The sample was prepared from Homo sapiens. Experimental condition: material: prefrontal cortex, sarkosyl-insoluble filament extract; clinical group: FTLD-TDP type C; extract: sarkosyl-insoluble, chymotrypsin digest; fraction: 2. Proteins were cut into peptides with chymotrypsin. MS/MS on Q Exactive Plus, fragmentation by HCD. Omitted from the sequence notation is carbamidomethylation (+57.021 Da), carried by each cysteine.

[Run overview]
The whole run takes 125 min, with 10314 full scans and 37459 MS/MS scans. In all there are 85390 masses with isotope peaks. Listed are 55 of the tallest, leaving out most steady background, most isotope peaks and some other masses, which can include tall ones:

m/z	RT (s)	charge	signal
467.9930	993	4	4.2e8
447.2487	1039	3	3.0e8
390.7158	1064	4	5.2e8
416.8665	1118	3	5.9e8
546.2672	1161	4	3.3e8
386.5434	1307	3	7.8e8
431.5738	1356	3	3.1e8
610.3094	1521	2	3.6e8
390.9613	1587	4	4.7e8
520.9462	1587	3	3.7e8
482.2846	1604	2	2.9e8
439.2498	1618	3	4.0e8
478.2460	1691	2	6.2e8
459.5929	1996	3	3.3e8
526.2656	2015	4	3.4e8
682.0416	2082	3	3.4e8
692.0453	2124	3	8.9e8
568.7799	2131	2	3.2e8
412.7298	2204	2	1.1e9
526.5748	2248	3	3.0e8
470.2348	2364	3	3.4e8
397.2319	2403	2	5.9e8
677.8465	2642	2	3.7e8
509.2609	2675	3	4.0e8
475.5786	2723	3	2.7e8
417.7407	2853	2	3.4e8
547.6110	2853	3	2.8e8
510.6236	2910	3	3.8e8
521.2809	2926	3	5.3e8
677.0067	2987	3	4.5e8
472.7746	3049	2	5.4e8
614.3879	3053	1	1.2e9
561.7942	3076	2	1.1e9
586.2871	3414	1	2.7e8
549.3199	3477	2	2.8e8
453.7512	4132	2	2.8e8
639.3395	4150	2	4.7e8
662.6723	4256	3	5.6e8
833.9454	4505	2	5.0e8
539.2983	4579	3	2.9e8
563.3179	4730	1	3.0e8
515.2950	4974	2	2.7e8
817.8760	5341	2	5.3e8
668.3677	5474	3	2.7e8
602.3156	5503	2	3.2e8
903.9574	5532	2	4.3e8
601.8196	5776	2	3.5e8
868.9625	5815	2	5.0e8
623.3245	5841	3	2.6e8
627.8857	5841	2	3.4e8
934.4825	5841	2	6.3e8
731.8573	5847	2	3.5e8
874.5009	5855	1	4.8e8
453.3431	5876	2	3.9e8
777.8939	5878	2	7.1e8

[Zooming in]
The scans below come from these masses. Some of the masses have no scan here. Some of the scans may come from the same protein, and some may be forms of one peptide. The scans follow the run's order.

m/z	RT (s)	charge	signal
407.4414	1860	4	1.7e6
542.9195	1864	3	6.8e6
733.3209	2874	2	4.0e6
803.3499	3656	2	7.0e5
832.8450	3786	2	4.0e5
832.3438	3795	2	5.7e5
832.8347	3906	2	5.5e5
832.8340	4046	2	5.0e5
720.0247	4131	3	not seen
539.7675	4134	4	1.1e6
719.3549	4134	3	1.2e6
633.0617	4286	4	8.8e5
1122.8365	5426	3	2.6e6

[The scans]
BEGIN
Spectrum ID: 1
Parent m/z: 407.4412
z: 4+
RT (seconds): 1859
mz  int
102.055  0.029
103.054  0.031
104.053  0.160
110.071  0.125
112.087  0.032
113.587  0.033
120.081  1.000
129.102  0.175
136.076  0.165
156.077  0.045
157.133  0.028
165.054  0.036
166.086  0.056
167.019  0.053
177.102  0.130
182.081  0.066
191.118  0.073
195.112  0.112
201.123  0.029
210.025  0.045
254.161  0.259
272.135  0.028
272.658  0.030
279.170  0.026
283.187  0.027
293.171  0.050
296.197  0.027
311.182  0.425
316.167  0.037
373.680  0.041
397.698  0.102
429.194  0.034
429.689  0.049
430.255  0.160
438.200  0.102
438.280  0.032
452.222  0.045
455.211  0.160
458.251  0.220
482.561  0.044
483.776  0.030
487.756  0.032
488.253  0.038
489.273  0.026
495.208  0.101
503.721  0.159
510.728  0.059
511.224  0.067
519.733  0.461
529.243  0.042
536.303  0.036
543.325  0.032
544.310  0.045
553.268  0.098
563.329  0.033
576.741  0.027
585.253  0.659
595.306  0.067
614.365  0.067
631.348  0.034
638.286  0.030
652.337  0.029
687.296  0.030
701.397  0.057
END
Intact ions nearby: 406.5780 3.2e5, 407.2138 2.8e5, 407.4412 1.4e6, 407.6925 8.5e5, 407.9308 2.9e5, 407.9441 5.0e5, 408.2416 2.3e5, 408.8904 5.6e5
Assignment: RPGFMEDRGRENY
Certainty: confident
Protein: DBIRD complex subunit ZNF326 (ZNF326, Q5BKZ1)
Ions assigned: imm(E) = 102.055; imm(M) = 104.053; imm(R-NH3) = 112.087; imm(F) = 120.081; imm(Y) = 136.076; y1 = 182.081; b2 = 254.161; int(DR) = 272.135; a3 = 283.187; b3-H2O = 293.171; b3 = 311.182; y6²⁺ = 397.698; a4 = 430.255; y7²⁺ = 455.211; b4 = 458.251; b12³⁺ = 482.561; y8-H2O²⁺ = 510.728; y8-NH3²⁺ = 511.224; y8²⁺ = 519.733; y9-NH3²⁺ = 576.741; y9²⁺ = 585.253; y5 = 638.286; y11²⁺ = 687.296

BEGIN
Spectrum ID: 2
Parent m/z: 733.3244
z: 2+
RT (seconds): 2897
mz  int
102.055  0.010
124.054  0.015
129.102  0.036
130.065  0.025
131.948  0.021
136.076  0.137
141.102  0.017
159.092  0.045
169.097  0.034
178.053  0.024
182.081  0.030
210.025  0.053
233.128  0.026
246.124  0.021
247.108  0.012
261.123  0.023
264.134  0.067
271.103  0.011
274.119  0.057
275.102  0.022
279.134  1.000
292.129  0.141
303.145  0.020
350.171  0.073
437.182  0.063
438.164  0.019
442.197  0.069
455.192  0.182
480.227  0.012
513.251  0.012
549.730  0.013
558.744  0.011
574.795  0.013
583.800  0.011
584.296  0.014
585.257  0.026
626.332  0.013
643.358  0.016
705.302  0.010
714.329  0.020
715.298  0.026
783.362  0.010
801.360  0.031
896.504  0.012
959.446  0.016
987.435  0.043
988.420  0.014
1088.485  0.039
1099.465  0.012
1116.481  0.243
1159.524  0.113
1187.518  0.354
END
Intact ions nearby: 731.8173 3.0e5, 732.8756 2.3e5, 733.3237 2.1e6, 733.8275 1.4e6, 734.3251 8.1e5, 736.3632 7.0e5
Assignment: GGRNQGGSSWEAPY
Certainty: confident
Protein: DBIRD complex subunit ZNF326 (ZNF326, Q5BKZ1)
Ions assigned: imm(E) = 102.055; imm(Y) = 136.076; int(AP-CO) = 141.102; imm(W) = 159.092; int(AP) = 169.097; y1 = 182.081; int(SW-CO) = 246.124; y2-H2O = 261.123; int(SW) = 274.119; y2 = 279.134; y3 = 350.171; b5 = 513.251; b11²⁺ = 558.744; b12-H2O²⁺ = 585.257; b8 = 714.329; b9 = 801.360; a10 = 959.446; b10 = 987.435; a11 = 1088.485; b11 = 1116.481; a12 = 1159.524; b12 = 1187.518

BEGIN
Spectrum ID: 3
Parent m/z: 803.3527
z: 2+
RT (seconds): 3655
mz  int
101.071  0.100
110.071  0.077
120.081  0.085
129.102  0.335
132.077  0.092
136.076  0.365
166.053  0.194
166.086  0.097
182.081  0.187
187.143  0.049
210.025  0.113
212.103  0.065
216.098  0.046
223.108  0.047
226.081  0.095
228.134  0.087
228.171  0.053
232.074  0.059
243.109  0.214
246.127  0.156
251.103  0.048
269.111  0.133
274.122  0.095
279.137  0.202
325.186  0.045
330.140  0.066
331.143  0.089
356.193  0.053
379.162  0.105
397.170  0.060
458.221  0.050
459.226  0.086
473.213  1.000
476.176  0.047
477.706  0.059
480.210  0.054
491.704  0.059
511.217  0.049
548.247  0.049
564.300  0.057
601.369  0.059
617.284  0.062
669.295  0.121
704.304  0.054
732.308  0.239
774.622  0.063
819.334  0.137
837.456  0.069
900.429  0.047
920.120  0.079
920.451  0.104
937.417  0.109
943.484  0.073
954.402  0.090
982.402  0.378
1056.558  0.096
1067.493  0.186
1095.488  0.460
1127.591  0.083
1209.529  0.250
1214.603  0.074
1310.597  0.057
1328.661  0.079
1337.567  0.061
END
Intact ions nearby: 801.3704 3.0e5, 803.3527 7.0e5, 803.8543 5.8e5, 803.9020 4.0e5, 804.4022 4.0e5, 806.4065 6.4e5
Assignment: GGQRSMDSYLNQSY
Certainty: confident
Protein: DBIRD complex subunit ZNF326 (ZNF326, Q5BKZ1)
Ions assigned: imm(Q) = 101.071; imm(Y) = 136.076; y1 = 182.081; b3-NH3 = 226.081; b3 = 243.109; y2-H2O = 251.103; y2 = 269.111; int(NQS) = 330.140; int(LNQ) = 356.193; y3-H2O = 379.162; y3 = 397.170; b9²⁺ = 491.704; y4 = 511.217; b10²⁺ = 548.247; b6 = 617.284; b12²⁺ = 669.295; b13-NH3²⁺ = 704.304; b7 = 732.308; b8 = 819.334; a9 = 954.402; b9 = 982.402; a10 = 1067.493; b10 = 1095.488; b11 = 1209.529

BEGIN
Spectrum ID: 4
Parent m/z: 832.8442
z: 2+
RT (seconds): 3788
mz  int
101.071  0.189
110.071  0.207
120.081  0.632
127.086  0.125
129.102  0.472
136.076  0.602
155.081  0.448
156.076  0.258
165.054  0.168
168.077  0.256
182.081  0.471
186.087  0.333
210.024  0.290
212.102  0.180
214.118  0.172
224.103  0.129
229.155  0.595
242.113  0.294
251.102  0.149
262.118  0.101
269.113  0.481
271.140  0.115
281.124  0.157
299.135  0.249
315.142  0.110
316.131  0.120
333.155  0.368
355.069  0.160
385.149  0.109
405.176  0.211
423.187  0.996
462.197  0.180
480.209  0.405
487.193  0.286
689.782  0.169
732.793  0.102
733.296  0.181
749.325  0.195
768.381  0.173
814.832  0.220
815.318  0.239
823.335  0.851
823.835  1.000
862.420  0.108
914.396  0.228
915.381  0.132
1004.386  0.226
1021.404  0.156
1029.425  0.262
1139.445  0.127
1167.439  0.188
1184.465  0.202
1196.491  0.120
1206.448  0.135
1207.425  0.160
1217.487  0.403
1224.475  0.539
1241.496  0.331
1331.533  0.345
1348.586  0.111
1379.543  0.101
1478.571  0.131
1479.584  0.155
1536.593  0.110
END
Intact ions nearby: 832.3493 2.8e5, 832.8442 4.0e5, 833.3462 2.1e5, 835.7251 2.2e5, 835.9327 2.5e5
Assignment: QGFNGMDRDYGPGSY via the M+1 peak
Certainty: confident
Protein: DBIRD complex subunit ZNF326 (ZNF326, Q5BKZ1)
Ions assigned: a1 = 101.071; imm(F) = 120.081; int(GP-CO) = 127.086; imm(Y) = 136.076; int(GP) = 155.081; b2-H2O = 168.077; y1 = 182.081; b2 = 186.087; int(GPG) = 212.102; int(PGS-H2O) = 224.103; int(PGS) = 242.113; y2-H2O = 251.102; int(FN) = 262.118; y2 = 269.113; int(GPGS) = 299.135; b3-H2O = 315.142; b3-NH3 = 316.131; b3 = 333.155; y4-H2O = 405.176; y4 = 423.187; y5-H2O = 462.197; y5 = 480.209; b5-NH3 = 487.193; b13-NH3²⁺ = 689.782; b14-H2O²⁺ = 732.793; b14-NH3²⁺ = 733.296; p-H2O²⁺ = 823.335; p-NH3²⁺ = 823.835; y8 = 914.396; b9-NH3 = 1004.386; b9 = 1021.404; y9 = 1029.425; y11 = 1217.487; b11-NH3 = 1224.475; b11 = 1241.496; y12 = 1331.533

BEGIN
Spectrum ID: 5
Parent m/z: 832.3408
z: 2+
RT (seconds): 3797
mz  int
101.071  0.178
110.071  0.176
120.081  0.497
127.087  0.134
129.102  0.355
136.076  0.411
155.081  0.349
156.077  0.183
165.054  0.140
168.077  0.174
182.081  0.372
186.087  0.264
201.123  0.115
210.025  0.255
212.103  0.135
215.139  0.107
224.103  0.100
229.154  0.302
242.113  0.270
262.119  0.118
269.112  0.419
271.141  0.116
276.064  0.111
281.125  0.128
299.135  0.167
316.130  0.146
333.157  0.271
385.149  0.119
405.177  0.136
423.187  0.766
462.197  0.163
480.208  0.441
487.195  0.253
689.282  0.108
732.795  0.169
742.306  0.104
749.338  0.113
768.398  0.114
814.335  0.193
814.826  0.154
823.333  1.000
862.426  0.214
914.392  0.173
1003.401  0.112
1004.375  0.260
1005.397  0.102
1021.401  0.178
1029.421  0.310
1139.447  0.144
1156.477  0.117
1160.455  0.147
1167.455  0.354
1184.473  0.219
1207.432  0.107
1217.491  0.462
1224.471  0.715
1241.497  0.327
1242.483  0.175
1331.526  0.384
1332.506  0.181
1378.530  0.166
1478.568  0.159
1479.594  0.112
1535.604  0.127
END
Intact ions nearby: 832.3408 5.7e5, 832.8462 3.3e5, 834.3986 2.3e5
Assignment: QGFNGMDRDYGPGSY
Certainty: confident
Protein: DBIRD complex subunit ZNF326 (ZNF326, Q5BKZ1)
Ions assigned: a1 = 101.071; imm(F) = 120.081; int(GP-CO) = 127.087; imm(Y) = 136.076; int(GP) = 155.081; b2-H2O = 168.077; y1 = 182.081; b2 = 186.087; int(GPG) = 212.103; int(PGS-H2O) = 224.103; int(PGS) = 242.113; int(FN) = 262.119; y2 = 269.112; int(GPGS) = 299.135; b3-NH3 = 316.130; b3 = 333.157; y4-H2O = 405.177; y4 = 423.187; y5-H2O = 462.197; y5 = 480.208; b5-NH3 = 487.195; b13-H2O²⁺ = 689.282; b14-H2O²⁺ = 732.795; p-H2O²⁺ = 823.333; y8 = 914.392; b9-H2O = 1003.401; b9-NH3 = 1004.375; b9 = 1021.401; y9 = 1029.421; a10 = 1156.477; y10 = 1160.455; b10-NH3 = 1167.455; b10 = 1184.473; y11 = 1217.491; b11-NH3 = 1224.471; b11 = 1241.497; y12 = 1331.526; b13-NH3 = 1378.530; y14 = 1535.604

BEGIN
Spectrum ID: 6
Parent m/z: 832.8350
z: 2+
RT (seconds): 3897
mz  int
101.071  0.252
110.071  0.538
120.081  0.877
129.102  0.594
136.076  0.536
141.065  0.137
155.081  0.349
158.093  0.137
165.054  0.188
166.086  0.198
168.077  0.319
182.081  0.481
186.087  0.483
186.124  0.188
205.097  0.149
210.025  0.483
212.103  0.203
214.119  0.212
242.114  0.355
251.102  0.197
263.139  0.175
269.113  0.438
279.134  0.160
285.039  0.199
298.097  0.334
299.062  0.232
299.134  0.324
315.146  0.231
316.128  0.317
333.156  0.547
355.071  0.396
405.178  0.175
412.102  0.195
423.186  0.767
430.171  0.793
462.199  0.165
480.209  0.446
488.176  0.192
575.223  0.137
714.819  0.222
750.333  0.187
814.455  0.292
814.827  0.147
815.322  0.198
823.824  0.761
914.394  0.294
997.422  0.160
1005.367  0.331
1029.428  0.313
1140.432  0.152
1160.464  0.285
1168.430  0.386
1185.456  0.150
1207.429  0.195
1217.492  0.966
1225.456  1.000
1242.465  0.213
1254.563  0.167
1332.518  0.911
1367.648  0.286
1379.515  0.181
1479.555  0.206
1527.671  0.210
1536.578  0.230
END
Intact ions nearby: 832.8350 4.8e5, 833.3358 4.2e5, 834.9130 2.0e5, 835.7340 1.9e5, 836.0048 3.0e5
Against scan 5, this peptide measures about 0.99 Da heavier. Recurring here: scan 5's y1, y2, y4, y5, y8, y9, y10 and y11. Shifted by that mass: scan 5's b10 to 1185.456, b11 to 1242.465, y12 to 1332.518.
Assignment: QGFN[Deamidated]GMDRDYGPGSY
Certainty: confident
Protein: DBIRD complex subunit ZNF326 (ZNF326, Q5BKZ1)
Ions assigned: a1 = 101.071; imm(F) = 120.081; imm(Y) = 136.076; int(GP) = 155.081; a2 = 158.093; b2-H2O = 168.077; y1 = 182.081; b2 = 186.087; int(GF) = 205.097; int(GPG) = 212.103; int(PGS) = 242.114; y2-H2O = 251.102; y2 = 269.113; int(GPGS) = 299.134; b3-H2O = 315.146; b3-NH3 = 316.128; b3 = 333.156; y4-H2O = 405.178; y4 = 423.186; b4-H2O = 430.171; y5-H2O = 462.199; y5 = 480.209; b5-NH3 = 488.176; p-H2O²⁺ = 823.824; y8 = 914.394; b9-NH3 = 1005.367; y9 = 1029.428; y10 = 1160.464; b10-NH3 = 1168.430; b10 = 1185.456; y11 = 1217.492; b11-NH3 = 1225.456; b11 = 1242.465; y12 = 1332.518; b13-NH3 = 1379.515

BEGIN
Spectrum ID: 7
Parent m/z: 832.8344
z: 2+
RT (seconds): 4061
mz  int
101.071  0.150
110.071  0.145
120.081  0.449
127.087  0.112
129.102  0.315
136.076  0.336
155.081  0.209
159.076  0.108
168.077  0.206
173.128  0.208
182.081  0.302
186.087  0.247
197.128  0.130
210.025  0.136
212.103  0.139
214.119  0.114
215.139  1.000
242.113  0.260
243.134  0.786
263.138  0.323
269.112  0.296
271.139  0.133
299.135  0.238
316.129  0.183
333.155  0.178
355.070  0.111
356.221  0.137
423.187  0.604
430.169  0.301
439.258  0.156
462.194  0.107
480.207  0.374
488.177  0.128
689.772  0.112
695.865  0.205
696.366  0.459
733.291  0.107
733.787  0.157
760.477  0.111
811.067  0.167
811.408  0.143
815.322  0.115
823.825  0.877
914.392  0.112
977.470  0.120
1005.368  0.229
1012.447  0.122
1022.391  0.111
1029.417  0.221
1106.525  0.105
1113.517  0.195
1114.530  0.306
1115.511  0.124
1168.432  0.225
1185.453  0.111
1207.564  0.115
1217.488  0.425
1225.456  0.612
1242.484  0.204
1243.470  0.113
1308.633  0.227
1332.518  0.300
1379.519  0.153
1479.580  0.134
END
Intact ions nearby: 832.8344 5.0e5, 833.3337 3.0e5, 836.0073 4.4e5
The same precursor as scan 6, but 3 min later. The peaks in common include that scan's y1, y2, y4, y5, y8, y9, y11 and y12.
Assignment: QGFN[Deamidated]GMDRDYGPGSY
Certainty: confident
Protein: DBIRD complex subunit ZNF326 (ZNF326, Q5BKZ1)
Ions assigned: a1 = 101.071; imm(F) = 120.081; int(GP-CO) = 127.087; imm(Y) = 136.076; int(GP) = 155.081; b2-H2O = 168.077; y1 = 182.081; b2 = 186.087; int(GPG) = 212.103; int(PGS) = 242.113; y2 = 269.112; int(GPGS) = 299.135; b3-NH3 = 316.129; b3 = 333.155; y4 = 423.187; b4-H2O = 430.169; y5-H2O = 462.194; y5 = 480.207; b5-NH3 = 488.177; b13-H2O²⁺ = 689.772; b14-H2O²⁺ = 733.291; b14-NH3²⁺ = 733.787; p-H2O²⁺ = 823.825; y8 = 914.392; b9-NH3 = 1005.368; b9 = 1022.391; y9 = 1029.417; b10-NH3 = 1168.432; b10 = 1185.453; y11 = 1217.488; b11-NH3 = 1225.456; b11 = 1242.484; y12 = 1332.518; b13-NH3 = 1379.519; y13 = 1479.580

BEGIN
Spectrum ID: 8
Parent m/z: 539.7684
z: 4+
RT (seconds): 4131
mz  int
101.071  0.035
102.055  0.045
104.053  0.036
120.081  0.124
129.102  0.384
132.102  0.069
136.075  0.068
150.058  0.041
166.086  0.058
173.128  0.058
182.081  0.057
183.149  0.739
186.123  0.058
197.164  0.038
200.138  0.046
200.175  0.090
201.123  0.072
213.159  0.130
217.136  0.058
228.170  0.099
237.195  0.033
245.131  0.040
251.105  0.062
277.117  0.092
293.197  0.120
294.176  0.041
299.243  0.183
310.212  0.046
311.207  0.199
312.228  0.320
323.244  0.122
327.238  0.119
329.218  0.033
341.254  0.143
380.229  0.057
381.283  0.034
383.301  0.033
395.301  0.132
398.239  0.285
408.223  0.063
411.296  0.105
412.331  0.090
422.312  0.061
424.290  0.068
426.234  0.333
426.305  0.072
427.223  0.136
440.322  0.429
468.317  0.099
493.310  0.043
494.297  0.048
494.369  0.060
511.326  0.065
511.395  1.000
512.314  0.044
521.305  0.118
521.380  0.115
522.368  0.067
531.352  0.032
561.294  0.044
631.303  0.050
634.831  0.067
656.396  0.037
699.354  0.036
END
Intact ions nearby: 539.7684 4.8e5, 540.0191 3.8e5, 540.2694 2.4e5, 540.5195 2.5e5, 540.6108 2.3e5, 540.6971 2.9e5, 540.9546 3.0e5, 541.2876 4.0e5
Assignment: GKSATADQEFSKEDMAKSLL
Certainty: probable
Protein: 4'-phosphopantetheine phosphatase (PANK4, Q9NVE7)
Ions assigned: imm(Q) = 101.071; imm(E) = 102.055; imm(M) = 104.053; imm(F) = 120.081; y1 = 132.102; b2 = 186.123; b5-H2O = 427.223; y5 = 531.352; y10²⁺ = 561.294; b7 = 631.303; y11²⁺ = 634.831; y12²⁺ = 699.354

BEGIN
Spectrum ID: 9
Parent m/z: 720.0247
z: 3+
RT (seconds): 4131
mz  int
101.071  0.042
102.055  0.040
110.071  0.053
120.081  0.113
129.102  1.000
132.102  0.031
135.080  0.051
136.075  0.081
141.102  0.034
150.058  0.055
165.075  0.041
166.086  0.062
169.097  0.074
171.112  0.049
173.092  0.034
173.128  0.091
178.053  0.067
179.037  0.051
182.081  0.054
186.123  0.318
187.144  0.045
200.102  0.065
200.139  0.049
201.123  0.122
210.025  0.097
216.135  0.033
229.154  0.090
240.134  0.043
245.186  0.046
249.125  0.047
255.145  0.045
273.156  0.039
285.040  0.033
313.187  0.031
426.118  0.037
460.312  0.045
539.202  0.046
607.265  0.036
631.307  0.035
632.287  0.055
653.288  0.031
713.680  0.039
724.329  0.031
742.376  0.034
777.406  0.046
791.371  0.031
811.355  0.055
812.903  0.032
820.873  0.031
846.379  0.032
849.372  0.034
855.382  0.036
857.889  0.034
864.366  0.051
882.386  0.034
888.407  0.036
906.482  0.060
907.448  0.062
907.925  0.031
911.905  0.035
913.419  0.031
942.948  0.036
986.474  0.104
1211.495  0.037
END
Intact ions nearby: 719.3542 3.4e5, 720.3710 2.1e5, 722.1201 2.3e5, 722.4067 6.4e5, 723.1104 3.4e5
Assignment: GKSATADQEFSKEDMAKSLL via the M+2 peak
Certainty: probable
Protein: 4'-phosphopantetheine phosphatase (PANK4, Q9NVE7)
Ions assigned: imm(Q) = 101.071; imm(E) = 102.055; imm(F) = 120.081; y1 = 132.102; b2-NH3 = 169.097; b2 = 186.123; y2 = 245.186; b3-H2O = 255.145; b3 = 273.156; y4 = 460.312; b7 = 631.307; p-NH3³⁺ = 713.680; b9 = 888.407

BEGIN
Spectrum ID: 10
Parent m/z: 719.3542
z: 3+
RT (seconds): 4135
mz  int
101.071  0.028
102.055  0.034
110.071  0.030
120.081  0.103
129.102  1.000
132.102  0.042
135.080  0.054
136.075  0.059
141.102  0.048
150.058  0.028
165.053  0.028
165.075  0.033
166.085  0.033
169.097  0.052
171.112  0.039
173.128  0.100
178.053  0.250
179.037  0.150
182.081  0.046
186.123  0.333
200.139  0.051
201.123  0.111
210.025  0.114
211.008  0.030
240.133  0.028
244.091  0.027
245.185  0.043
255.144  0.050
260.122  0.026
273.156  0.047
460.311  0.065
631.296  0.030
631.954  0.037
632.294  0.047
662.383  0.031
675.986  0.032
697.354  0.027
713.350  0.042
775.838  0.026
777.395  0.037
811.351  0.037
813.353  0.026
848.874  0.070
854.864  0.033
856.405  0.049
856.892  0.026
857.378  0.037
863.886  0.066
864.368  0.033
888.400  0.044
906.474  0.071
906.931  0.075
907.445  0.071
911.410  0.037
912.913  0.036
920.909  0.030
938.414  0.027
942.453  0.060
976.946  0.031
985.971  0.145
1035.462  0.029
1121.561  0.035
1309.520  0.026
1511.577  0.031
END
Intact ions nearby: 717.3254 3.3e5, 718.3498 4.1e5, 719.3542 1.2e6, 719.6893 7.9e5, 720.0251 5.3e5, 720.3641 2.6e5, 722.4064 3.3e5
The same neutral mass as scan 8, in a different charge state and at about the same time. Recurring here: that scan's b2, b7 and y1.
Assignment: GKSATADQEFSKEDMAKSLL
Certainty: confident
Protein: 4'-phosphopantetheine phosphatase (PANK4, Q9NVE7)
Ions assigned: imm(Q) = 101.071; imm(E) = 102.055; imm(F) = 120.081; y1 = 132.102; b2-NH3 = 169.097; b2 = 186.123; y2 = 245.185; b3-H2O = 255.144; int(SAT) = 260.122; b3 = 273.156; y4 = 460.311; b7 = 631.296; y6 = 662.383; p-H2O³⁺ = 713.350; b15²⁺ = 813.353; b16²⁺ = 848.874; y15²⁺ = 856.405; b9 = 888.400; y8 = 906.474; y16²⁺ = 906.931; b17²⁺ = 912.913; y17²⁺ = 942.453; y18-H2O²⁺ = 976.946; y18²⁺ = 985.971; b10 = 1035.462; y10 = 1121.561

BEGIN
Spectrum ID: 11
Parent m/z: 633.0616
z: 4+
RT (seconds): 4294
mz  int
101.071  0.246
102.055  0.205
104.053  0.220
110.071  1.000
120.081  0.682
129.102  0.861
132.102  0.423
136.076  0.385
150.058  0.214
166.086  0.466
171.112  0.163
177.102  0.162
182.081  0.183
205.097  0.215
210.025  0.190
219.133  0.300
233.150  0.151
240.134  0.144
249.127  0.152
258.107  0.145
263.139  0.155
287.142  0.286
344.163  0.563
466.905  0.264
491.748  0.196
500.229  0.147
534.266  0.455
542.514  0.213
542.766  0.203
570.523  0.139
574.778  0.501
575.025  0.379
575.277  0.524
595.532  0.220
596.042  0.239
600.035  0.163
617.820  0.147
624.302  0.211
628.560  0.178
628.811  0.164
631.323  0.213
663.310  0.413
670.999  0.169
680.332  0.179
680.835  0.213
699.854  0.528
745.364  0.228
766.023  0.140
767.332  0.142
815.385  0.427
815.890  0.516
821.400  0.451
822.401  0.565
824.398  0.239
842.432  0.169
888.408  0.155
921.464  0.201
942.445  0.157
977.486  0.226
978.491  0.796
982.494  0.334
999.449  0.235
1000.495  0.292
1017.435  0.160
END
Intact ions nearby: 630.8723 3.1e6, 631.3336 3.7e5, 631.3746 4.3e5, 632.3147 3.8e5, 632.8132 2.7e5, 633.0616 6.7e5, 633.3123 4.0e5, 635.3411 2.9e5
Assignment: RTFEEKDIELHLESSSHQETL via the M+1 peak
Certainty: confident
Protein: DBIRD complex subunit ZNF326 (ZNF326, Q5BKZ1)
Ions assigned: imm(Q) = 101.071; imm(E) = 102.055; imm(H) = 110.071; imm(F) = 120.081; y1 = 132.102; y2 = 233.150; b11³⁺ = 466.905; b4 = 534.266; b9²⁺ = 574.778; b9²⁺ isotope = 575.277; p-NH3⁴⁺ = 628.560; p-NH3⁴⁺ isotope = 628.811; b10²⁺ = 631.323; b5 = 663.310; b17³⁺ = 680.332; b11²⁺ = 699.854; b19³⁺ = 766.023; y8 = 888.408

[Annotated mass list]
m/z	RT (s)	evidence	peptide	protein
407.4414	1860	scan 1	RPGFMEDRGRENY	ZNF326
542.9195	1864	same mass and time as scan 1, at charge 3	RPGFMEDRGRENY	ZNF326
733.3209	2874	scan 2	GGRNQGGSSWEAPY	ZNF326
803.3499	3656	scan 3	GGQRSMDSYLNQSY	ZNF326
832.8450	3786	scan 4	QGFNGMDRDYGPGSY via the M+1 peak	ZNF326
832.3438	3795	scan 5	QGFNGMDRDYGPGSY	ZNF326
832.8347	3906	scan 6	QGFN[Deamidated]GMDRDYGPGSY	ZNF326
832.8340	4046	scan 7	QGFN[Deamidated]GMDRDYGPGSY	ZNF326
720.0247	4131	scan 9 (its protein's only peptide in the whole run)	GKSATADQEFSKEDMAKSLL via the M+2 peak	PANK4 (rests on one peptide)
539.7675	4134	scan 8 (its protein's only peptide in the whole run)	GKSATADQEFSKEDMAKSLL	PANK4 (rests on one peptide)
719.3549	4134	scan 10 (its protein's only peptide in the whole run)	GKSATADQEFSKEDMAKSLL	PANK4 (rests on one peptide)
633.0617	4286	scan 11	RTFEEKDIELHLESSSHQETL via the M+1 peak	ZNF326
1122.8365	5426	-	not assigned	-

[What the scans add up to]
- Scans 1, 2, 3, 4, 5, 6, 7 and 11: 5 peptides of DBIRD complex subunit ZNF326 (ZNF326, Q5BKZ1). These scans cover residues 17-31, 44-57, 123-136, 142-154 and 320-340 of its 582 residues.